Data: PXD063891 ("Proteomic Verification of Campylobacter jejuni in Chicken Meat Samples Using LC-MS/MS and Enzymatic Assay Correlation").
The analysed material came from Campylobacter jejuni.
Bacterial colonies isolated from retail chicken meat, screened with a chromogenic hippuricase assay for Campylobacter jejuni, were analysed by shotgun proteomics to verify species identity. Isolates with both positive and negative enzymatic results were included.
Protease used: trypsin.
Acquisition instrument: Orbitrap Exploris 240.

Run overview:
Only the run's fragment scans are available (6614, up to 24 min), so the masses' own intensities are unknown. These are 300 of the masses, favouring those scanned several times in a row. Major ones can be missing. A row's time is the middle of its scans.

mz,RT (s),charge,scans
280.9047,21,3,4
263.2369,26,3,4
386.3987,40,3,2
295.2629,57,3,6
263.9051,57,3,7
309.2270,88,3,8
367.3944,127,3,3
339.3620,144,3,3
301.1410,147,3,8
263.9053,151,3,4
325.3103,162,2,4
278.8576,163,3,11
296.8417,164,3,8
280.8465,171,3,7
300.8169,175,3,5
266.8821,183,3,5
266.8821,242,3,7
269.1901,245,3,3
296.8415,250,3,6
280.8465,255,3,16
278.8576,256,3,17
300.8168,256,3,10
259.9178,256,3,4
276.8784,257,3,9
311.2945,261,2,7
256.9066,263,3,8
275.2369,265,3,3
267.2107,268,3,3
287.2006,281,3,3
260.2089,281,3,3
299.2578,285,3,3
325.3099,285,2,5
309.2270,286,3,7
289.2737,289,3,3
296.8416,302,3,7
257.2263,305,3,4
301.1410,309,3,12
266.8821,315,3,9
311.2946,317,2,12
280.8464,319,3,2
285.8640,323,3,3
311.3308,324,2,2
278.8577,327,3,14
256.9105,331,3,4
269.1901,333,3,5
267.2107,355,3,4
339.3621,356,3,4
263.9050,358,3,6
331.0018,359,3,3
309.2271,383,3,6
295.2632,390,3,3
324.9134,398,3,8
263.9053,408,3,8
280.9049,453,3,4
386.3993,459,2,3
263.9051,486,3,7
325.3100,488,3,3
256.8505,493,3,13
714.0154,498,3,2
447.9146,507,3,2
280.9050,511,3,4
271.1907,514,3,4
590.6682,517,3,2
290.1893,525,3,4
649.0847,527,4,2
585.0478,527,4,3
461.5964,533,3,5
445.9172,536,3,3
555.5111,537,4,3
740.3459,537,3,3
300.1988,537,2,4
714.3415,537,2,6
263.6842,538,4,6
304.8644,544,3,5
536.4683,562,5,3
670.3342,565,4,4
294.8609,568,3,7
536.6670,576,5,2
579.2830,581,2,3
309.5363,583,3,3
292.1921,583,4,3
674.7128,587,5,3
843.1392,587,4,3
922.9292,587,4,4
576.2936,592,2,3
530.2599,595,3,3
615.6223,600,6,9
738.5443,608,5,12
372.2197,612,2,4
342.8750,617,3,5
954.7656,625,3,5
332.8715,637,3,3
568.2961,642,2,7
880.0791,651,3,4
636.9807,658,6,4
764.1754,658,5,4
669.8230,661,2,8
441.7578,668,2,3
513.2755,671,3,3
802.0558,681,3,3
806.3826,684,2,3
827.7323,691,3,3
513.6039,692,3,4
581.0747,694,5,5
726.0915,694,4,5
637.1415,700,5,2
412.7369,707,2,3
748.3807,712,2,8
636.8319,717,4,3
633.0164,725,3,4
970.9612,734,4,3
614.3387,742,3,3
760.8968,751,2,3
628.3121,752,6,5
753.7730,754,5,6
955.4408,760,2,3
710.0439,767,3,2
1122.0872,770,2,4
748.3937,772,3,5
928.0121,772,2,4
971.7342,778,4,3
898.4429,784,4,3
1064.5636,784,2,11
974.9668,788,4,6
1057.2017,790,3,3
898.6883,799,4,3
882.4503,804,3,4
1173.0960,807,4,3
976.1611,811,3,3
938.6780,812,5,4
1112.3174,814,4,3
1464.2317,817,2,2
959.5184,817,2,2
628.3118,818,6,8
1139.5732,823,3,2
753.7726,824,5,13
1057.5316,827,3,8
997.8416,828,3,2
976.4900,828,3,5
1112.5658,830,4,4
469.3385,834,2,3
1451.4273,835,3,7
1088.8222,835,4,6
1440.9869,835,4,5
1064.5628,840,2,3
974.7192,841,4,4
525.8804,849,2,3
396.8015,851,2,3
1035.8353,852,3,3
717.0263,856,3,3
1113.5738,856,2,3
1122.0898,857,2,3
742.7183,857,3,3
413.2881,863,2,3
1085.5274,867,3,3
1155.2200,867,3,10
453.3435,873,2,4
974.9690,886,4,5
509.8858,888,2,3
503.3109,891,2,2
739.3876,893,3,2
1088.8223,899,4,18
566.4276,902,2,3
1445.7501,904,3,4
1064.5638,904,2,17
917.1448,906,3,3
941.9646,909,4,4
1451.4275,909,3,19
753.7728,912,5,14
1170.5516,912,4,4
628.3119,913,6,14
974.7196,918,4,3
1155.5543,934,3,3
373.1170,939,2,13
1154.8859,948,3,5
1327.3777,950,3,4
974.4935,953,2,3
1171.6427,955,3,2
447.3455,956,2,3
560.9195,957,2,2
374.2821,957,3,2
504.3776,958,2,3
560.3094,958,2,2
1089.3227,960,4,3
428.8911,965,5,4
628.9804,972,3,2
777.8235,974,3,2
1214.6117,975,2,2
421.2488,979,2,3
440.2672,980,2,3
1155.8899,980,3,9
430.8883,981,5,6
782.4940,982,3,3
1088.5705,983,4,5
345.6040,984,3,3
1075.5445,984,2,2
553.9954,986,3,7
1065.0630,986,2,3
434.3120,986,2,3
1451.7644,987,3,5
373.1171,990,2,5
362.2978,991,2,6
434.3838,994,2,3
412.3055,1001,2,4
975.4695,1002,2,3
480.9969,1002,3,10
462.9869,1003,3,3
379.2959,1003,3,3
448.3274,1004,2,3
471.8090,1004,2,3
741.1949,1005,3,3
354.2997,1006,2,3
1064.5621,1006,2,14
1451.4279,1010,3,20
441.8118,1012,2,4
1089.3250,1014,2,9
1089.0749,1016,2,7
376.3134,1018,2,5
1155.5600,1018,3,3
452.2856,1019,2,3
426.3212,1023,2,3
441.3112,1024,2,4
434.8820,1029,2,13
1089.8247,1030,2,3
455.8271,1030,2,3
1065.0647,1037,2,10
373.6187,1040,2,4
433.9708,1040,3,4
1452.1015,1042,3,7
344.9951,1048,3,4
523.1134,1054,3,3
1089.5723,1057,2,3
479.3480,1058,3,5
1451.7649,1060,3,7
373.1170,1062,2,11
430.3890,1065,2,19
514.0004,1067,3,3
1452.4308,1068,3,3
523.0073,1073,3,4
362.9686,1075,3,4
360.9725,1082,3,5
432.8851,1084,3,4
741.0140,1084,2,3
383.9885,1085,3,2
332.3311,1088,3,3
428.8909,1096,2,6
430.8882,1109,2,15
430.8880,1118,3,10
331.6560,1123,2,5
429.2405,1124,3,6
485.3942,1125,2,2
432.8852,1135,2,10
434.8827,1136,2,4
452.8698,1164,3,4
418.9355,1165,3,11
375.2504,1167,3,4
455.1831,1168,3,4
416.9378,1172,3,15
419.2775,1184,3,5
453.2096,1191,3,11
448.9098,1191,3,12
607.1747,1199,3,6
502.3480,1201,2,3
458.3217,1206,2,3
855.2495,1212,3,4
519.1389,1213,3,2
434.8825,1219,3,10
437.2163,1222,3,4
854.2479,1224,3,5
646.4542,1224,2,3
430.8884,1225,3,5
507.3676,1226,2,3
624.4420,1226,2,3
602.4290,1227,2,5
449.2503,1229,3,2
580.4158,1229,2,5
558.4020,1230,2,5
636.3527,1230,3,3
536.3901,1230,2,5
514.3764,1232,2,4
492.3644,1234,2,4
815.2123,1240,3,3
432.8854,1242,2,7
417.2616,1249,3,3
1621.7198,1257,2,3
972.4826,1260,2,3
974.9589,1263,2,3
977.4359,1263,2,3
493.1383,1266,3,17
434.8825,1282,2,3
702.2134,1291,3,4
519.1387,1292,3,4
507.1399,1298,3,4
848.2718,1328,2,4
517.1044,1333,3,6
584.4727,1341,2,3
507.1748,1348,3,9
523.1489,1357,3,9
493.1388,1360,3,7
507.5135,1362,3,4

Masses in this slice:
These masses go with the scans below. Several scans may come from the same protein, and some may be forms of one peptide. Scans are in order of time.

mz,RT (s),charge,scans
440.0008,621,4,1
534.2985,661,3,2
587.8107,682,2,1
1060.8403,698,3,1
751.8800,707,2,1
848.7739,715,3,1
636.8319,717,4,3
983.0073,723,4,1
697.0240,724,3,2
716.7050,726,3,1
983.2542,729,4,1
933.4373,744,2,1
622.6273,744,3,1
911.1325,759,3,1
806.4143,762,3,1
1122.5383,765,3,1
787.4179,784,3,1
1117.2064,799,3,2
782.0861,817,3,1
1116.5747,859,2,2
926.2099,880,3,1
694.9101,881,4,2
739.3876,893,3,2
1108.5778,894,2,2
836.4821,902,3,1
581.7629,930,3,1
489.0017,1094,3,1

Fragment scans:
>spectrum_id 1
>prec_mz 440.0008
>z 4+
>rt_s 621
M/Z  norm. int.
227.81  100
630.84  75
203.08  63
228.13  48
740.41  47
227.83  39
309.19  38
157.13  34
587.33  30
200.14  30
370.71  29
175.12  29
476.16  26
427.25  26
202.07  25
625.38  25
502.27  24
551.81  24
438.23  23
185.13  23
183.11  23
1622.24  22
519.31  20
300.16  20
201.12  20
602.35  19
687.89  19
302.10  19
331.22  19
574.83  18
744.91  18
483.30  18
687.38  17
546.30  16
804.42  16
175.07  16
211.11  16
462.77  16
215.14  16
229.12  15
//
Ions assigned:
| m/z | ion |
|---|---|
| 175.12 | y1 |
| 331.22 | y2 |
| 804.42 | y7 |
| 438.23 | y8²⁺ |
| 502.27 | y9²⁺ |
| 551.81 | y10²⁺ |
| 587.33 | y11²⁺ |
| 630.84 | y12²⁺ |
| 687.38 | y13²⁺ |
| 687.89 | y13²⁺ iso1 |
Candidate: GVLNISAVKAPGFGDRR
Reliability: almost certain, 99%
Other possibilities: none

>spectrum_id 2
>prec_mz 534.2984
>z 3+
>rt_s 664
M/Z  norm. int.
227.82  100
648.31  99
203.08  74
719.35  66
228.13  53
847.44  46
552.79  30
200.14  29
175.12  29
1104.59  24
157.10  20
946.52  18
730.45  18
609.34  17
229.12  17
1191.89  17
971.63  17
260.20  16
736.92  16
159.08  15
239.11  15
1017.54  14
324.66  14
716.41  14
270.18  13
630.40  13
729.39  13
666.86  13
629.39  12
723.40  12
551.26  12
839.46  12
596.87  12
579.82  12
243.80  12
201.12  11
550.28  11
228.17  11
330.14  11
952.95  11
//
Compared with scan 1, the neutral mass is about 156.10 Da lighter. Recurring here: scan 1's y1. Moved by the same mass, divided by the ion's charge: that scan's y7 to 648.31 (y6 here), y12²⁺ to 552.79 (y11²⁺ here), y13²⁺ to 609.34 (y12²⁺ here).
Ions assigned:
| m/z | ion |
|---|---|
| 175.12 | y1 |
| 551.26 | y5 |
| 648.31 | y6 |
| 324.66 | y6²⁺ |
| 719.35 | y7 |
| 847.44 | y8 |
| 946.52 | y9 |
| 1017.54 | y10 |
| 1104.59 | y11 |
| 552.79 | y11²⁺ |
| 609.34 | y12²⁺ |
| 157.10 | b2 |
| 270.18 | b3 |
| 330.14 | y3-NH3 |
| 159.08 | internal-SA |
| 200.14 | internal-KA |
| 201.12 | internal-IS |
| 228.13 | internal-LN |
| 228.17 | internal-VK |
Candidate: GVLNISAVKAPGFGDR
Reliability: almost certain, 99%
Other possibilities: none

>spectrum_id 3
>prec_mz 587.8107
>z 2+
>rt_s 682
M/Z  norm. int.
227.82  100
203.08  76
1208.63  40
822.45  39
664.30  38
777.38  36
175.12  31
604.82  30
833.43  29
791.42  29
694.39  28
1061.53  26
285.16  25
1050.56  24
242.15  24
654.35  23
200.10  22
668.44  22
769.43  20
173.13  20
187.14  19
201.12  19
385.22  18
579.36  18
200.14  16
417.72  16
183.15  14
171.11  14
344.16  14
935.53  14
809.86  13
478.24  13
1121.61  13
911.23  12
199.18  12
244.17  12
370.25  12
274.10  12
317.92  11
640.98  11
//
Ions assigned:
| m/z | ion |
|---|---|
| 478.24 | y4 |
| 664.30 | y6 |
| 777.38 | y7 |
| 1061.53 | y10 |
| 171.11 | b2 |
| 285.16 | b3 |
Candidate: IGNLIADAMEK
Reliability: highly likely, 95%
Other possibilities: none

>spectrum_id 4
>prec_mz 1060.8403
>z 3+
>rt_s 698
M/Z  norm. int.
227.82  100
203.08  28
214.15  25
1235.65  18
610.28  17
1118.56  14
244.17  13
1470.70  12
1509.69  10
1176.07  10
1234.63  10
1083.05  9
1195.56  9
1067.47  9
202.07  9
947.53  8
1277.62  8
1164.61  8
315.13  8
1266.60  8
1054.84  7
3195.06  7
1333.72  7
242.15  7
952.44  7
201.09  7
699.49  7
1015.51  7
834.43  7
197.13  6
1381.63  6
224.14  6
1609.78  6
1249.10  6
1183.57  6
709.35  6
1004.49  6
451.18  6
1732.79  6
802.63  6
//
Ions assigned:
| m/z | ion |
|---|---|
| 709.35 | y7 |
| 952.44 | y9 |
| 1067.47 | y10 |
| 1195.56 | y11 |
| 1266.60 | y12 |
| 1509.69 | y14 |
| 1004.49 | y19²⁺ |
| 1249.10 | y24²⁺ |
| 1277.62 | y25²⁺ |
| 242.15 | b2 |
| 224.14 | b2-H2O |
| 610.28 | b6-NH3 |
| 214.15 | a2 |
| 1054.84 | precursor-H2O³⁺ |
| 315.13 | internal-AEN |
Candidate: QIAENAGFDAGVVVNSVENAKDENTGFDAAK
Reliability: highly likely, 90%
Other possibilities: none

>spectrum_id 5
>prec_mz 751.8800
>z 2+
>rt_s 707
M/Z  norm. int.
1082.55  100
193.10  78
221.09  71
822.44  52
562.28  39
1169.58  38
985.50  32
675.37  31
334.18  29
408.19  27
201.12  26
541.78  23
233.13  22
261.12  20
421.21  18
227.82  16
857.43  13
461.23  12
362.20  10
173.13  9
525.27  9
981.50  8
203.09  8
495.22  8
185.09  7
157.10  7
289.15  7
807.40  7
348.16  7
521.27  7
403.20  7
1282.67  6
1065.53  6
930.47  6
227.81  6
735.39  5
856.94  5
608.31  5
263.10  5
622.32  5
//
Ions assigned:
| m/z | ion |
|---|---|
| 461.23 | y4 |
| 562.28 | y5 |
| 675.37 | y6 |
| 822.44 | y7 |
| 985.50 | y8 |
| 1082.55 | y9 |
| 541.78 | y9²⁺ |
| 1169.58 | y10 |
| 1282.67 | y11 |
| 221.09 | b2 |
| 334.18 | b3 |
| 421.21 | b4 |
| 1065.53 | y9-NH3 |
| 403.20 | b4-H2O |
| 193.10 | a2 |
| 157.10 | internal-SP-CO |
| 173.13 | internal-LS-CO |
| 185.09 | internal-SP |
| 201.12 | internal-LS |
| 233.13 | internal-PY-CO |
| 261.12 | internal-PY |
| 348.16 | internal-SPY |
| 408.19 | internal-PYF |
| 495.22 | internal-SPYF |
| 521.27 | internal-PYFI |
| 525.27 | internal-YFIT |
| 622.32 | internal-PYFIT |
Candidate: GYLSPYFITNAEK
Reliability: almost certain, 99%
Other possibilities: none

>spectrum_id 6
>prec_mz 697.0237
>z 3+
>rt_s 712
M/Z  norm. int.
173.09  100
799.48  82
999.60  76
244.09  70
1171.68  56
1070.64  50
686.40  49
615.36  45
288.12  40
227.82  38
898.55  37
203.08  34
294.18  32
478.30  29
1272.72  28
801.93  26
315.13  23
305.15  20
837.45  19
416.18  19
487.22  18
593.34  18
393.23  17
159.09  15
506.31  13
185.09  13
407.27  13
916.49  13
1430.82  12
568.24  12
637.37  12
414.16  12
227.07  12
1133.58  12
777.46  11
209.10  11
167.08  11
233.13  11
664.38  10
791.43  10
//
Ions assigned:
| m/z | ion |
|---|---|
| 294.18 | y2 |
| 407.27 | y3 |
| 478.30 | y4 |
| 615.36 | y5 |
| 686.40 | y6 |
| 799.48 | y7 |
| 898.55 | y8 |
| 999.60 | y9 |
| 1070.64 | y10 |
| 1171.68 | y11 |
| 1272.72 | y12 |
| 801.93 | y16²⁺ |
| 837.45 | y17²⁺ |
| 173.09 | b2 |
| 288.12 | b3 |
| 416.18 | b4 |
| 487.22 | b5 |
| 209.10 | internal-AH |
| 244.09 | internal-DQ |
| 315.13 | internal-ADQ |
| 393.23 | internal-LAHA |
Candidate: TADQAGDGTTTATVLAHAIFK
Reliability: almost certain, 99%
Other possibilities: none

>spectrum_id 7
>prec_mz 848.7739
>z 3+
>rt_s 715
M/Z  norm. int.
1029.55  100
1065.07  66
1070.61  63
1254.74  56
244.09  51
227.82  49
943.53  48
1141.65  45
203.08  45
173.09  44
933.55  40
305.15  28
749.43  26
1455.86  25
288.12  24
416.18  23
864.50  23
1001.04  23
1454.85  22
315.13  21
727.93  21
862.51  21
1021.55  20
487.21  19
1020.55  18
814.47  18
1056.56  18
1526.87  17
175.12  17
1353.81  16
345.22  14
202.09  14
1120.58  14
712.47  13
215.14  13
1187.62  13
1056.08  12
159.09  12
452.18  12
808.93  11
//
Compared with scan 6, the neutral mass is about 455.25 Da heavier. Recurring here: that scan's b2, b3, b4 and b5. Shifted by that mass: that scan's y2 to 749.43 (y6 here), y3 to 862.51 (y7 here), y4 to 933.55 (y8 here), y5 to 1070.61 (y9 here), y6 to 1141.65 (y10 here).
Ions assigned:
| m/z | ion |
|---|---|
| 175.12 | y1 |
| 345.22 | y3 |
| 749.43 | y6 |
| 862.51 | y7 |
| 933.55 | y8 |
| 1070.61 | y9 |
| 1141.65 | y10 |
| 1254.74 | y11 |
| 1353.81 | y12 |
| 1454.85 | y13 |
| 727.93 | y13²⁺ |
| 864.50 | y16²⁺ |
| 943.53 | y18²⁺ |
| 1001.04 | y19²⁺ |
| 1029.55 | y20²⁺ |
| 1065.07 | y21²⁺ |
| 173.09 | b2 |
| 288.12 | b3 |
| 416.18 | b4 |
| 487.21 | b5 |
| 1020.55 | y20-H2O²⁺ |
| 1056.08 | y21-H2O²⁺ |
| 1056.56 | y21-NH3²⁺ |
| 1120.58 | y22-NH3²⁺ |
| 244.09 | internal-DQ |
| 315.13 | internal-ADQ |
| 1455.86 | y13 iso1 |
Candidate: TADQAGDGTTTATVLAHAIFKEGLR
Reliability: almost certain, 99%
Other possibilities: none

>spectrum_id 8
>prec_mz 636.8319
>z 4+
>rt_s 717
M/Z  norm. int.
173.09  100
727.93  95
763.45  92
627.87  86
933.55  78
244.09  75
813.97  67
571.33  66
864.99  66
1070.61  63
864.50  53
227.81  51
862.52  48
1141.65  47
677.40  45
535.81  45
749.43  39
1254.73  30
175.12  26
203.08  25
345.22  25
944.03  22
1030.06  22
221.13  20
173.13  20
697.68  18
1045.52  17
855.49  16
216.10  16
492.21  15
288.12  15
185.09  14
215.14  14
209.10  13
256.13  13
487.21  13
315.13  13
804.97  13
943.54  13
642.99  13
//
The same neutral mass as scan 7, in a different charge state and at about the same time. The peaks in common include scan 7's y7, y8, y9, y10, y11, y13²⁺, y16²⁺ and y18²⁺.
Ions assigned:
| m/z | ion |
|---|---|
| 175.12 | y1 |
| 345.22 | y3 |
| 749.43 | y6 |
| 862.52 | y7 |
| 933.55 | y8 |
| 1070.61 | y9 |
| 535.81 | y9²⁺ |
| 1141.65 | y10 |
| 571.33 | y10²⁺ |
| 1254.73 | y11 |
| 627.87 | y11²⁺ |
| 677.40 | y12²⁺ |
| 727.93 | y13²⁺ |
| 763.45 | y14²⁺ |
| 813.97 | y15²⁺ |
| 864.50 | y16²⁺ |
| 943.54 | y18²⁺ |
| 173.09 | b2 |
| 288.12 | b3 |
| 487.21 | b5 |
| 804.97 | y15-H2O²⁺ |
| 855.49 | y16-H2O²⁺ |
| 209.10 | internal-AH |
| 216.10 | internal-DQ-CO |
| 244.09 | internal-DQ |
| 315.13 | internal-ADQ |
| 864.99 | y16²⁺ iso1 |
| 944.03 | y18²⁺ iso1 |
Candidate: TADQAGDGTTTATVLAHAIFKEGLR
Reliability: almost certain, 99%
Other possibilities: none

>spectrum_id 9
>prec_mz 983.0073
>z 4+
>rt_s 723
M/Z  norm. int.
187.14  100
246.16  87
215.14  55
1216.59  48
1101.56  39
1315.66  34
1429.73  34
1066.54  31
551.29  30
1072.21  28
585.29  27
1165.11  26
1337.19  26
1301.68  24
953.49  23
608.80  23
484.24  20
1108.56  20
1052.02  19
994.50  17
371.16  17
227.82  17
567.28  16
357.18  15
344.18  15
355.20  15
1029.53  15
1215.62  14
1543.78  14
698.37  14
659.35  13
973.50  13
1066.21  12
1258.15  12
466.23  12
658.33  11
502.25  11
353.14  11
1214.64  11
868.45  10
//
Ions assigned:
| m/z | ion |
|---|---|
| 246.16 | y2 |
| 659.35 | y6 |
| 973.50 | y9 |
| 1101.56 | y11 |
| 551.29 | y11²⁺ |
| 215.14 | b2 |
| 344.18 | b3 |
| 502.25 | b5 |
| 484.24 | b5-H2O |
| 585.29 | b6-H2O |
| 698.37 | b7-H2O |
| 187.14 | a2 |
| 357.18 | internal-IQD |
Candidate: TLESATIQDLGQASSVIIDKDNTTIVNGAGEKANIDAR
Reliability: about even, 60%
Other possibilities: none

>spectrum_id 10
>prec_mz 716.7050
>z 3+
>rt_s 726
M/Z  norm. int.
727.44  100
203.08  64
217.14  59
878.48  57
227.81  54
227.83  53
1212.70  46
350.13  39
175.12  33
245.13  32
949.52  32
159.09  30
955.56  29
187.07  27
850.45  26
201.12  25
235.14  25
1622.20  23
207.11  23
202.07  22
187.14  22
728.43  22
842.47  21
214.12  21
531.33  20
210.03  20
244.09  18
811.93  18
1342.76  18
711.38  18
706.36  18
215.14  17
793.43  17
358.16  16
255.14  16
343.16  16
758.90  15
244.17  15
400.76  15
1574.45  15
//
Ions assigned:
| m/z | ion |
|---|---|
| 175.12 | y1 |
| 531.33 | y4 |
| 727.44 | y6 |
| 842.47 | y7 |
| 955.56 | y8 |
| 1212.70 | y11 |
| 793.43 | y14²⁺ |
| 850.45 | y15²⁺ |
| 187.07 | b2 |
| 350.13 | b3 |
Candidate: GEYVNMLESGIIDPVKVER
Reliability: almost certain, 99%
Other possibilities: none

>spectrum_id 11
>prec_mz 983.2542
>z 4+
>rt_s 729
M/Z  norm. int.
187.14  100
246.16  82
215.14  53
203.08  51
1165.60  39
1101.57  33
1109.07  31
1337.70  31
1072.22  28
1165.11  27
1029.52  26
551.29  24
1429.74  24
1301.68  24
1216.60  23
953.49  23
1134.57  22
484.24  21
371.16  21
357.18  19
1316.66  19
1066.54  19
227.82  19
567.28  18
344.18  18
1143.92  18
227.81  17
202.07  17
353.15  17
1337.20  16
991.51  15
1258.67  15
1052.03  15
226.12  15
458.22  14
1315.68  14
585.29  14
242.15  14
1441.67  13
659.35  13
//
Ions assigned:
| m/z | ion |
|---|---|
| 246.16 | y2 |
| 659.35 | y6 |
| 1101.57 | y11 |
| 551.29 | y11²⁺ |
| 1216.60 | y12 |
| 1315.68 | y13 |
| 1052.03 | y20²⁺ |
| 1165.11 | y22²⁺ |
| 1301.68 | y25²⁺ |
| 1337.20 | y26²⁺ |
| 1429.74 | y28²⁺ |
| 953.49 | y28³⁺ |
| 1029.52 | y30³⁺ |
| 1072.22 | y31³⁺ |
| 215.14 | b2 |
| 344.18 | b3 |
| 484.24 | b5-H2O |
| 585.29 | b6-H2O |
| 187.14 | a2 |
| 242.15 | internal-IQ |
| 357.18 | internal-IQD |
| 458.22 | internal-TIQD |
| 1337.70 | y26²⁺ iso1 |
Candidate: TLESATIQDLGQASSVIIDKDNTTIVN[Deamidated]GAGEKANIDAR
Reliability: highly likely, 90%
Other possibilities: none

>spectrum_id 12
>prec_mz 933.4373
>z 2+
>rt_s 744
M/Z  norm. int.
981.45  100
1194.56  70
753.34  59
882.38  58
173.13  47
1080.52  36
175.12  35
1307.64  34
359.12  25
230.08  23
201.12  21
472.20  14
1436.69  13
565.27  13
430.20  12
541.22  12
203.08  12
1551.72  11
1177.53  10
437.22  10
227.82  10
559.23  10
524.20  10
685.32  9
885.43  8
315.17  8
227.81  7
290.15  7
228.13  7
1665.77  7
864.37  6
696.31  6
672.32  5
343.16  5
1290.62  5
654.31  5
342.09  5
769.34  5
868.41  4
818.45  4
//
Ions assigned:
| m/z | ion |
|---|---|
| 175.12 | y1 |
| 290.15 | y2 |
| 437.22 | y3 |
| 565.27 | y4 |
| 696.31 | y5 |
| 753.34 | y6 |
| 882.38 | y7 |
| 981.45 | y8 |
| 1080.52 | y9 |
| 1194.56 | y10 |
| 1307.64 | y11 |
| 1436.69 | y12 |
| 1551.72 | y13 |
| 1665.77 | y14 |
| 201.12 | b2 |
| 315.17 | b3 |
| 430.20 | b4 |
| 559.23 | b5 |
| 672.32 | b6 |
| 885.43 | b8 |
| 864.37 | y7-H2O |
| 1177.53 | y10-NH3 |
| 1290.62 | y11-NH3 |
| 541.22 | b5-H2O |
| 654.31 | b6-H2O |
| 769.34 | b7-NH3 |
| 868.41 | b8-NH3 |
| 173.13 | a2 |
| 228.13 | internal-IN |
| 230.08 | internal-ND |
| 343.16 | internal-IND |
| 359.12 | internal-NDE |
| 472.20 | internal-INDE |
Candidate: SINDELNVVEGMQFDR
Reliability: almost certain, 99%
Other possibilities: none

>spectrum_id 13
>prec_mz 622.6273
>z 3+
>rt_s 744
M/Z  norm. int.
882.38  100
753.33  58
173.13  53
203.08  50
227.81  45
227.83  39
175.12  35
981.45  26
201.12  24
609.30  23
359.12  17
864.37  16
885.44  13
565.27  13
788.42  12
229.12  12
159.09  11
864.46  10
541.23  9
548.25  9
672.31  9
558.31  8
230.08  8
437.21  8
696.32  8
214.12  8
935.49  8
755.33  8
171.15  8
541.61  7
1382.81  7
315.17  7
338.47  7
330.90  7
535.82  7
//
Same neutral mass as scan 12, at another charge and at about the same time. Shared peaks include scan 12's b8, y1, y3, y4, y5, y6, y7 and y8.
Ions assigned:
| m/z | ion |
|---|---|
| 175.12 | y1 |
| 437.21 | y3 |
| 565.27 | y4 |
| 696.32 | y5 |
| 753.33 | y6 |
| 882.38 | y7 |
| 981.45 | y8 |
| 201.12 | b2 |
| 315.17 | b3 |
| 672.31 | b6 |
| 885.44 | b8 |
| 548.25 | y4-NH3 |
| 864.37 | y7-H2O |
| 541.23 | b5-H2O |
| 173.13 | a2 |
| 214.12 | internal-NV |
| 229.12 | internal-VE |
| 230.08 | internal-ND |
| 359.12 | internal-NDE |
Candidate: SINDELNVVEGMQFDR
Reliability: almost certain, 99%
Other possibilities: none

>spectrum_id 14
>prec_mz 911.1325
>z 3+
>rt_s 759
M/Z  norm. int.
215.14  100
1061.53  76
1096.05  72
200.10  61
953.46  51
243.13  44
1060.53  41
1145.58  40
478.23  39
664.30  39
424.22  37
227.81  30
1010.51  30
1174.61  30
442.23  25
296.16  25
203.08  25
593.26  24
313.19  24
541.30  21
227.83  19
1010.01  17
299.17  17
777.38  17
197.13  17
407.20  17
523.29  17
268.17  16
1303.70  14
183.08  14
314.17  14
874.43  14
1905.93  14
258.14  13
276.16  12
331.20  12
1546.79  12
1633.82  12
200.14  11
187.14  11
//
Relative to scan 3, this peptide measures about 1556.77 Da heavier. The peaks in common include scan 3's y4, y6, y7 and y10.
Ions assigned:
| m/z | ion |
|---|---|
| 276.16 | y2 |
| 407.20 | y3 |
| 478.23 | y4 |
| 593.26 | y5 |
| 664.30 | y6 |
| 777.38 | y7 |
| 1061.53 | y10 |
| 1174.61 | y11 |
| 1546.79 | y14 |
| 1633.82 | y15 |
| 874.43 | y16²⁺ |
| 1905.93 | y18 |
| 953.46 | y18²⁺ |
| 1010.01 | y19²⁺ |
| 1060.53 | y20²⁺ |
| 1096.05 | y21²⁺ |
| 1145.58 | y22²⁺ |
| 243.13 | b2 |
| 314.17 | b3 |
| 442.23 | b4 |
| 541.30 | b5 |
| 258.14 | y2-H2O |
| 296.16 | b3-H2O |
| 424.22 | b4-H2O |
| 523.29 | b5-H2O |
| 215.14 | a2 |
| 200.10 | internal-AQ |
| 203.08 | internal-AM |
| 299.17 | internal-AQV |
| 313.19 | internal-IAQ |
| 1010.51 | y19²⁺ iso1 |
Candidate: EIAQVATISANSDEKIGNLIADAMEK
Reliability: almost certain, 99%
Other possibilities: none

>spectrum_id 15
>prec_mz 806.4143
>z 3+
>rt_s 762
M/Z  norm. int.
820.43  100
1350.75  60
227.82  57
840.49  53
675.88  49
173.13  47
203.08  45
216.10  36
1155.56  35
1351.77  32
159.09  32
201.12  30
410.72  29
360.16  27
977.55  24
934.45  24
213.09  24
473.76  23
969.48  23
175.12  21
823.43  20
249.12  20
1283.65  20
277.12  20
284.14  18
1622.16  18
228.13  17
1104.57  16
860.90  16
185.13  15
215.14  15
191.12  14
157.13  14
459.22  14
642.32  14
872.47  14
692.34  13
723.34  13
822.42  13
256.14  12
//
Ions assigned:
| m/z | ion |
|---|---|
| 175.12 | y1 |
| 840.49 | y8 |
| 977.55 | y9 |
| 1350.75 | y12 |
| 675.88 | y12²⁺ |
| 872.47 | y15²⁺ |
| 201.12 | b2 |
| 173.13 | a2 |
| 360.16 | internal-PDF |
| 459.22 | internal-PDFV |
Candidate: SLNPDFVYMPIYHPEAALIAR
Reliability: highly likely, 90%
Other possibilities: none

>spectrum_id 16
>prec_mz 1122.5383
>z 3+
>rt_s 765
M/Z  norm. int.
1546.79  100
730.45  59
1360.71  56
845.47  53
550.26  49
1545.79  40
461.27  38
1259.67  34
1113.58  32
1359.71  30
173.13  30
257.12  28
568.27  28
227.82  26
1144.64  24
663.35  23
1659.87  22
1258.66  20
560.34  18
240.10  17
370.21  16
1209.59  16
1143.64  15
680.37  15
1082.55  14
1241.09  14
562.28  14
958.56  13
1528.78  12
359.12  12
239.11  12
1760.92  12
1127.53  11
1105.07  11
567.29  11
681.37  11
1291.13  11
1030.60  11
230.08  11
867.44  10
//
Ions assigned:
| m/z | ion |
|---|---|
| 562.28 | y5 |
| 1082.55 | y9 |
| 1241.09 | y21²⁺ |
| 173.13 | a2 |
Candidate: SINDELNVVEGM[Oxidation]QFDRGYLSPYFITNAEK
Reliability: about even, 60%
Other possibilities: none

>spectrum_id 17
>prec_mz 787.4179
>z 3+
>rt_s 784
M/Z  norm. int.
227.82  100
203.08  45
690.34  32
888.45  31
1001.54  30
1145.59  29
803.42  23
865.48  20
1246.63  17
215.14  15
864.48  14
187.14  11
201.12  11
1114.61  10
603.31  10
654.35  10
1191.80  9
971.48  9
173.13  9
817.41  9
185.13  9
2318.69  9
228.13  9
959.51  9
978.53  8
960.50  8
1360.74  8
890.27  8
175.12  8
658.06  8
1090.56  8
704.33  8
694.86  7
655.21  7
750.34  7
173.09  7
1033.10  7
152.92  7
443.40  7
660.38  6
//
Ions assigned:
| m/z | ion |
|---|---|
| 175.12 | y1 |
| 603.31 | y5 |
| 690.34 | y6 |
| 803.42 | y7 |
| 1145.59 | y11 |
| 1246.63 | y12 |
| 704.33 | b6 |
| 817.41 | b7 |
| 888.45 | b8 |
| 1001.54 | b9 |
| 1114.61 | b10 |
Candidate: KAM[Oxidation]LEDIAILTGGEVISEELGR
Reliability: highly likely, 90%
Other possibilities: none

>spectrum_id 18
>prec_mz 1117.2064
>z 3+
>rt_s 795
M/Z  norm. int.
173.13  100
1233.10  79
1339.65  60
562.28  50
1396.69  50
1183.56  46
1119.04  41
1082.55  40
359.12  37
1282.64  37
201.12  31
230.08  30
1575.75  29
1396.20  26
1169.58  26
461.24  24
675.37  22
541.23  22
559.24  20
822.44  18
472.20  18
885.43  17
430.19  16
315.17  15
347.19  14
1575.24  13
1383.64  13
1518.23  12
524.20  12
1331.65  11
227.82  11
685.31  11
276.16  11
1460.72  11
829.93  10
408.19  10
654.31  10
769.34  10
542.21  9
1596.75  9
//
Against scan 13, this peptide measures about 1483.74 Da heavier. Recurring here: scan 13's b2, b3 and b8.
Ions assigned:
| m/z | ion |
|---|---|
| 276.16 | y2 |
| 347.19 | y3 |
| 461.24 | y4 |
| 562.28 | y5 |
| 675.37 | y6 |
| 822.44 | y7 |
| 1082.55 | y9 |
| 1169.58 | y10 |
| 829.93 | y14²⁺ |
| 1119.04 | y19²⁺ |
| 1183.56 | y20²⁺ |
| 1233.10 | y21²⁺ |
| 1282.64 | y22²⁺ |
| 1339.65 | y23²⁺ |
| 1396.20 | y24²⁺ |
| 1460.72 | y25²⁺ |
| 1518.23 | y26²⁺ |
| 1575.24 | y27²⁺ |
| 201.12 | b2 |
| 315.17 | b3 |
| 430.19 | b4 |
| 559.24 | b5 |
| 885.43 | b8 |
| 541.23 | b5-H2O |
| 542.21 | b5-NH3 |
| 654.31 | b6-H2O |
| 769.34 | b7-NH3 |
| 173.13 | a2 |
| 230.08 | internal-ND |
| 359.12 | internal-NDE |
| 408.19 | internal-PYF |
| 472.20 | internal-INDE |
| 1396.69 | y24²⁺ iso1 |
| 1575.75 | y27²⁺ iso1 |
Candidate: SINDELNVVEGMQFDRGYLSPYFITNAEK
Reliability: almost certain, 99%
Other possibilities: none

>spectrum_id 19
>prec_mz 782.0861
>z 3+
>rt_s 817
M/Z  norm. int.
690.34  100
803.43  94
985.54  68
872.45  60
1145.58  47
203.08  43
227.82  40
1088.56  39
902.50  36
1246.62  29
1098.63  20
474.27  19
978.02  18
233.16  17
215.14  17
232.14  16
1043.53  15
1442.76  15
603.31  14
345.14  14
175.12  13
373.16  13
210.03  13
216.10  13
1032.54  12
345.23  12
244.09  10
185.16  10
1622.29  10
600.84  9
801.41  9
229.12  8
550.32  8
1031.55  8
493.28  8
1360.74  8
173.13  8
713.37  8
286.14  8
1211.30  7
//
Relative to scan 17, this peptide measures about 16.00 Da lighter. Shared peaks include scan 17's y1, y5, y6, y7, y11 and y12. Moved by the same mass: that scan's b7 to 801.41, b8 to 872.45, b9 to 985.54, b10 to 1098.63.
Ions assigned:
| m/z | ion |
|---|---|
| 175.12 | y1 |
| 232.14 | y2 |
| 345.23 | y3 |
| 474.27 | y4 |
| 603.31 | y5 |
| 690.34 | y6 |
| 803.43 | y7 |
| 902.50 | y8 |
| 1031.55 | y9 |
| 1088.56 | y10 |
| 1145.58 | y11 |
| 1246.62 | y12 |
| 801.41 | b7 |
| 872.45 | b8 |
| 985.54 | b9 |
| 493.28 | b9²⁺ |
| 1098.63 | b10 |
| 1442.76 | b14 |
| 229.12 | y4-NH3²⁺ |
| 713.37 | b14-NH3²⁺ |
| 203.08 | internal-AM |
| 215.14 | internal-LT |
| 216.10 | internal-TGG |
| 244.09 | internal-GGE |
| 286.14 | internal-GEV |
| 345.14 | internal-TGGE |
Candidate: KAMLEDIAILTGGEVISEELGR
Reliability: almost certain, 99%
Other possibilities: none

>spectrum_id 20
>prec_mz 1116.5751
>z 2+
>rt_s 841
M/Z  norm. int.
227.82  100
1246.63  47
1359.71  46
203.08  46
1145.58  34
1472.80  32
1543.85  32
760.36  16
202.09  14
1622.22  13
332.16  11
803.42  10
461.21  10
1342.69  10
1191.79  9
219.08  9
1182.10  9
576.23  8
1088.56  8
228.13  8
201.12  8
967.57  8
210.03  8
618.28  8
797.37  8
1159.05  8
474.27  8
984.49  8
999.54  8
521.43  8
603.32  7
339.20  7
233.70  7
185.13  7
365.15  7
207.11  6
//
Compared with scan 17, the neutral mass is about 128.10 Da lighter. Shared peaks include that scan's y5, y7, y11 and y12. Moved by the same mass: that scan's b6 to 576.23 (b5 here), b8 to 760.36 (b7 here).
Ions assigned:
| m/z | ion |
|---|---|
| 474.27 | y4 |
| 603.32 | y5 |
| 803.42 | y7 |
| 1088.56 | y10 |
| 1145.58 | y11 |
| 1246.63 | y12 |
| 1359.71 | y13 |
| 1472.80 | y14 |
| 1543.85 | y15 |
| 219.08 | b2 |
| 332.16 | b3 |
| 461.21 | b4 |
| 576.23 | b5 |
| 760.36 | b7 |
| 1342.69 | y13-NH3 |
| 185.13 | internal-IA |
| 201.12 | internal-IS |
Candidate: AM[Oxidation]LEDIAILTGGEVISEELGR
Reliability: almost certain, 99%
Other possibilities: none

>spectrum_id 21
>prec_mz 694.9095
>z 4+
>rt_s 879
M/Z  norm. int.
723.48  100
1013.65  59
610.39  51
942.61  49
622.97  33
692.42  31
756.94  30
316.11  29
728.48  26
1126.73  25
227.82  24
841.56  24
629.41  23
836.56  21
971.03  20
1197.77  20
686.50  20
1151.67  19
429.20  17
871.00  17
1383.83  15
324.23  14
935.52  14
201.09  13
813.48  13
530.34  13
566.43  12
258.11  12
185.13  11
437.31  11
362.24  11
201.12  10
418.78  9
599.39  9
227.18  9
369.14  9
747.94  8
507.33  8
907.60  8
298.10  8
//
Ions assigned:
| m/z | ion |
|---|---|
| 530.34 | y4 |
| 629.41 | y5 |
| 728.48 | y6 |
| 841.56 | y7 |
| 942.61 | y8 |
| 1013.65 | y9 |
| 507.33 | y9²⁺ |
| 1126.73 | y10 |
| 1197.77 | y11 |
| 599.39 | y11²⁺ |
| 1383.83 | y13 |
| 692.42 | y13²⁺ |
| 756.94 | y14²⁺ |
| 813.48 | y15²⁺ |
| 871.00 | y16²⁺ |
| 935.52 | y17²⁺ |
| 971.03 | y18²⁺ |
| 610.39 | b6 |
| 723.48 | b7 |
| 362.24 | b7²⁺ |
| 836.56 | b8 |
| 418.78 | b8²⁺ |
| 907.60 | b9 |
| 1151.67 | b11 |
| 747.94 | y14-H2O²⁺ |
| 185.13 | internal-IA |
| 201.09 | internal-AE |
| 227.18 | internal-LL |
| 258.11 | internal-GEA |
| 298.10 | internal-AED-H2O |
| 316.11 | internal-AED |
| 324.23 | internal-PLL |
| 429.20 | internal-IAED |
| 437.31 | internal-PLLI |
Candidate: TGKPLLIIAEDIEGEALATLVVNKLR
Reliability: almost certain, 99%
Other possibilities: none

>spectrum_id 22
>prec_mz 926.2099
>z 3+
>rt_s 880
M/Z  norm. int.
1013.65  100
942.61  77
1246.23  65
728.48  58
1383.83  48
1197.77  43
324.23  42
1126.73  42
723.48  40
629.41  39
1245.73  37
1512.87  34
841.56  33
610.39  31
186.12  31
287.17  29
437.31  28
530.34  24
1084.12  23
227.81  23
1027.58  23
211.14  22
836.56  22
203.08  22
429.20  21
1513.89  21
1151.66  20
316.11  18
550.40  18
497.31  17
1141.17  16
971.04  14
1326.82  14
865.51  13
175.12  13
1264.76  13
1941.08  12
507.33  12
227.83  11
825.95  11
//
Same neutral mass as scan 21, at another charge and at about the same time. Shared peaks include scan 21's y7, y8, y9, y9²⁺, y10, y11, y13 and y18²⁺.
Ions assigned:
| m/z | ion |
|---|---|
| 175.12 | y1 |
| 530.34 | y4 |
| 629.41 | y5 |
| 728.48 | y6 |
| 841.56 | y7 |
| 942.61 | y8 |
| 1013.65 | y9 |
| 507.33 | y9²⁺ |
| 1126.73 | y10 |
| 1197.77 | y11 |
| 1326.82 | y12 |
| 1383.83 | y13 |
| 1512.87 | y14 |
| 1941.08 | y18 |
| 971.04 | y18²⁺ |
| 1027.58 | y19²⁺ |
| 1084.12 | y20²⁺ |
| 1245.73 | y23²⁺ |
| 287.17 | b3 |
| 497.31 | b5 |
| 610.39 | b6 |
| 723.48 | b7 |
| 836.56 | b8 |
| 1151.66 | b11 |
| 1264.76 | b12 |
| 825.95 | b16²⁺ |
| 186.12 | internal-GK |
| 211.14 | internal-PL |
| 316.11 | internal-AED |
| 324.23 | internal-PLL |
| 429.20 | internal-IAED |
| 437.31 | internal-PLLI |
| 550.40 | internal-PLLII |
| 1246.23 | y23²⁺ iso1 |
Candidate: TGKPLLIIAEDIEGEALATLVVNKLR
Reliability: almost certain, 99%
Other possibilities: none

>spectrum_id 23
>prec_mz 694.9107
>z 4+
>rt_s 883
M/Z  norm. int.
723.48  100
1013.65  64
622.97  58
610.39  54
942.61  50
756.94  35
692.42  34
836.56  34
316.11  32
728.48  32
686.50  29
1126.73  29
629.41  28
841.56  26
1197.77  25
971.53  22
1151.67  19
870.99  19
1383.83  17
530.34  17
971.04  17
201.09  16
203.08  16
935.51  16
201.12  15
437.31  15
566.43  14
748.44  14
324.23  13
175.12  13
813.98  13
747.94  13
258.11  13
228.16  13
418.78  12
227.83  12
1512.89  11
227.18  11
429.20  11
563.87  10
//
The same precursor as scan 21 and at about the same time. Recurring here: that scan's y10, y11, y13, y13²⁺, y14²⁺, y16²⁺, y17²⁺ and y18²⁺.
Ions assigned:
| m/z | ion |
|---|---|
| 175.12 | y1 |
| 530.34 | y4 |
| 629.41 | y5 |
| 728.48 | y6 |
| 841.56 | y7 |
| 942.61 | y8 |
| 1013.65 | y9 |
| 1126.73 | y10 |
| 563.87 | y10²⁺ |
| 1197.77 | y11 |
| 1383.83 | y13 |
| 692.42 | y13²⁺ |
| 756.94 | y14²⁺ |
| 870.99 | y16²⁺ |
| 935.51 | y17²⁺ |
| 971.04 | y18²⁺ |
| 610.39 | b6 |
| 723.48 | b7 |
| 836.56 | b8 |
| 418.78 | b8²⁺ |
| 1151.67 | b11 |
| 747.94 | y14-H2O²⁺ |
| 201.09 | internal-AE |
| 227.18 | internal-LL |
| 258.11 | internal-GEA |
| 316.11 | internal-AED |
| 324.23 | internal-PLL |
| 429.20 | internal-IAED |
| 437.31 | internal-PLLI |
| 748.44 | y14-H2O²⁺ iso1 |
| 971.53 | y18²⁺ iso1 |
Candidate: TGKPLLIIAEDIEGEALATLVVNKLR
Reliability: almost certain, 99%
Other possibilities: none

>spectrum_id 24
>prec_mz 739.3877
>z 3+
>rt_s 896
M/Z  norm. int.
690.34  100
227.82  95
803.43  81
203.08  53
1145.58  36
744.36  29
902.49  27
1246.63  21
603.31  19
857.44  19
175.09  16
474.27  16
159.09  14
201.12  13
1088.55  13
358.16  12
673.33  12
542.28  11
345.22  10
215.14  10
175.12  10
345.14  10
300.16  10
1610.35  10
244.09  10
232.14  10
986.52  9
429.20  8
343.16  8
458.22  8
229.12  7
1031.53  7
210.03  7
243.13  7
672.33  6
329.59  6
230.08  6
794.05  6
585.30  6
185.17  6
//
Against scan 20, the neutral mass is about 15.99 Da lighter. Recurring here: scan 20's y4, y5, y7, y10, y11 and y12. Shifted by that mass: that scan's b2 to 203.08, b7 to 744.36.
Ions assigned:
| m/z | ion |
|---|---|
| 175.12 | y1 |
| 232.14 | y2 |
| 345.22 | y3 |
| 474.27 | y4 |
| 603.31 | y5 |
| 690.34 | y6 |
| 803.43 | y7 |
| 902.49 | y8 |
| 1031.53 | y9 |
| 1088.55 | y10 |
| 1145.58 | y11 |
| 1246.63 | y12 |
| 203.08 | b2 |
| 673.33 | b6 |
| 744.36 | b7 |
| 857.44 | b8 |
| 585.30 | y5-H2O |
| 672.33 | y6-H2O |
| 175.09 | a2 |
| 201.12 | internal-IS |
| 215.14 | internal-LT |
| 229.12 | internal-DI |
| 243.13 | internal-LE |
| 244.09 | internal-GGE |
| 300.16 | internal-DIA |
| 343.16 | internal-GGEV |
| 345.14 | internal-TGGE |
| 358.16 | internal-LED |
| 429.20 | internal-EDIA |
Candidate: AMLEDIAILTGGEVISEELGR
Reliability: almost certain, 99%
Other possibilities: none

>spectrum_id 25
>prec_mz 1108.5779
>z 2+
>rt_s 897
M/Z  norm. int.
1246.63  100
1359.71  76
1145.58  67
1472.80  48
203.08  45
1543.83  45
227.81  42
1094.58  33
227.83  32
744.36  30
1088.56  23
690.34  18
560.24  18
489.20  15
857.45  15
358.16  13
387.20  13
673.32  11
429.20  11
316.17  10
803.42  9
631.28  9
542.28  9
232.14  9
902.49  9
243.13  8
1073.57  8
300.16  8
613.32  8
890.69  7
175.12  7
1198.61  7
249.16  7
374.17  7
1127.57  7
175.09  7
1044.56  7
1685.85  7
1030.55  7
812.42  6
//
The same neutral mass as scan 24, in a different charge state and at about the same time. The peaks in common include scan 24's y1, y2, y6, y7, y8, y10, y11 and y12.
Ions assigned:
| m/z | ion |
|---|---|
| 175.12 | y1 |
| 232.14 | y2 |
| 690.34 | y6 |
| 803.42 | y7 |
| 902.49 | y8 |
| 1088.56 | y10 |
| 1145.58 | y11 |
| 1246.63 | y12 |
| 1359.71 | y13 |
| 1472.80 | y14 |
| 1543.83 | y15 |
| 203.08 | b2 |
| 316.17 | b3 |
| 560.24 | b5 |
| 673.32 | b6 |
| 744.36 | b7 |
| 857.45 | b8 |
| 1127.57 | y11-H2O |
| 175.09 | a2 |
| 243.13 | internal-LE |
| 300.16 | internal-DIA |
| 358.16 | internal-LED |
| 374.17 | internal-MLE |
| 429.20 | internal-EDIA |
| 489.20 | internal-MLED |
Candidate: AMLEDIAILTGGEVISEELGR
Reliability: almost certain, 99%
Other possibilities: none

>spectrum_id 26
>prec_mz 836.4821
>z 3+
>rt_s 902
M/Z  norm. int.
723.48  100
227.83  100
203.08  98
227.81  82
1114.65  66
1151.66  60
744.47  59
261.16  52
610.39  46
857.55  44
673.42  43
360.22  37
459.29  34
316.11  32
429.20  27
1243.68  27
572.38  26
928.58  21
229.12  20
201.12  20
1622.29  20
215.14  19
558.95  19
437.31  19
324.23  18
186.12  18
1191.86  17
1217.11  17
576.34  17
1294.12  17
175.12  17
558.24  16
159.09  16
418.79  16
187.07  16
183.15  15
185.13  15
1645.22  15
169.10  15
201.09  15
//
Compared with scan 22, this peptide measures about 269.18 Da lighter. Shared peaks include that scan's b6, b7 and b11. Shifted by that mass: that scan's y4 to 261.16 (y2 here), y5 to 360.22 (y3 here), y6 to 459.29 (y4 here), y7 to 572.38 (y5 here), y8 to 673.42 (y6 here).
Ions assigned:
| m/z | ion |
|---|---|
| 261.16 | y2 |
| 360.22 | y3 |
| 459.29 | y4 |
| 572.38 | y5 |
| 673.42 | y6 |
| 744.47 | y7 |
| 857.55 | y8 |
| 928.58 | y9 |
| 1114.65 | y11 |
| 1243.68 | y12 |
| 610.39 | b6 |
| 723.48 | b7 |
| 418.79 | b8²⁺ |
| 1151.66 | b11 |
| 576.34 | b11²⁺ |
| 185.13 | internal-IA |
| 186.12 | internal-GK |
| 187.07 | internal-EG |
| 201.09 | internal-AE |
| 201.12 | internal-DI-CO |
| 215.14 | internal-TL |
| 229.12 | internal-DI |
| 316.11 | internal-AED |
| 324.23 | internal-PLL |
| 429.20 | internal-IAED |
| 437.31 | internal-PLLI |
Candidate: TGKPLLIIAEDIEGEALATLVVNK
Reliability: almost certain, 99%
Other possibilities: none

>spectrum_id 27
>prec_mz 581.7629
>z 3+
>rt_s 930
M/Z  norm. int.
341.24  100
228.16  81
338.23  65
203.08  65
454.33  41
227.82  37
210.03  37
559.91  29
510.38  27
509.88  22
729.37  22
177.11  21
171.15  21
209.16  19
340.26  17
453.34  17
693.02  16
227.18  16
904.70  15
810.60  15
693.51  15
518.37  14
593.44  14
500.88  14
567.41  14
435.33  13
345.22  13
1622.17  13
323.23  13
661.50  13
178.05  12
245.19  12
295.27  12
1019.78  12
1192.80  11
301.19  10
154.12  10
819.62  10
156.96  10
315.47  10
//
Ions assigned: -
Candidate: not identified

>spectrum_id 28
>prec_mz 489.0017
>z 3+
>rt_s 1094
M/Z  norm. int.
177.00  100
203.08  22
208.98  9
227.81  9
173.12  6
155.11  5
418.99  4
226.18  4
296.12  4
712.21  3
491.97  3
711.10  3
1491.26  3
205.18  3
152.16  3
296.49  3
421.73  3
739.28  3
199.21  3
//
Ions assigned: -
Candidate: no confident match

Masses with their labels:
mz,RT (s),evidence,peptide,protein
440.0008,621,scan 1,GVLNISAVKAPGFGDRR,groEL
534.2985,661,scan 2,GVLNISAVKAPGFGDR,groEL
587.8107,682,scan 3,IGNLIADAMEK,groEL
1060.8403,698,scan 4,QIAENAGFDAGVVVNSVENAKDENTGFDAAK,groEL
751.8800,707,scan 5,GYLSPYFITNAEK,groEL
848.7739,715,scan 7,TADQAGDGTTTATVLAHAIFKEGLR,groEL
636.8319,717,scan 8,TADQAGDGTTTATVLAHAIFKEGLR,groEL
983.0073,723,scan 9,TLESATIQDLGQASSVIIDKDNTTIVNGAGEKANIDAR (uncertain),"groEL, if the peptide is right"
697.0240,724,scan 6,TADQAGDGTTTATVLAHAIFK,groEL
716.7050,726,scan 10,GEYVNMLESGIIDPVKVER,groEL
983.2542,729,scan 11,TLESATIQDLGQASSVIIDKDNTTIVN[Deamidated]GAGEKANIDAR,groEL
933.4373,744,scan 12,SINDELNVVEGMQFDR,groEL
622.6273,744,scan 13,SINDELNVVEGMQFDR,groEL
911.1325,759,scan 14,EIAQVATISANSDEKIGNLIADAMEK,groEL
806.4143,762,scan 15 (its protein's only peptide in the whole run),SLNPDFVYMPIYHPEAALIAR,ABC transporter substrate-binding protein (A0A5Y8XS57) (rests on one peptide)
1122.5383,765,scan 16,SINDELNVVEGM[Oxidation]QFDRGYLSPYFITNAEK (uncertain),"groEL, if the peptide is right"
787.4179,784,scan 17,KAM[Oxidation]LEDIAILTGGEVISEELGR,groEL
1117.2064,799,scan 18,SINDELNVVEGMQFDRGYLSPYFITNAEK,groEL
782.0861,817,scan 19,KAMLEDIAILTGGEVISEELGR,groEL
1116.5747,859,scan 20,AM[Oxidation]LEDIAILTGGEVISEELGR,groEL
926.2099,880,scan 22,TGKPLLIIAEDIEGEALATLVVNKLR,groEL
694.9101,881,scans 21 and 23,TGKPLLIIAEDIEGEALATLVVNKLR,groEL
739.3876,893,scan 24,AMLEDIAILTGGEVISEELGR,groEL
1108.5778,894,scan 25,AMLEDIAILTGGEVISEELGR,groEL
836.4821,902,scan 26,TGKPLLIIAEDIEGEALATLVVNK,groEL
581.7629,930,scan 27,unlabelled,-
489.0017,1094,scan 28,unlabelled,-

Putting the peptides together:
- Scans 1, 2, 3, 4, 5, 6, 7, 8, 10, 11, 12, 13, 14, 17, 18, 19, 20, 21, 22, 23, 24, 25 and 26: 16 peptides of Chaperonin GroEL (groEL, Q5HTP2). These scans cover residues 80-104, 142-167, 181-209, 242-344 and 450-499 of its 545 residues. Scans 9 and 16 may belong here too.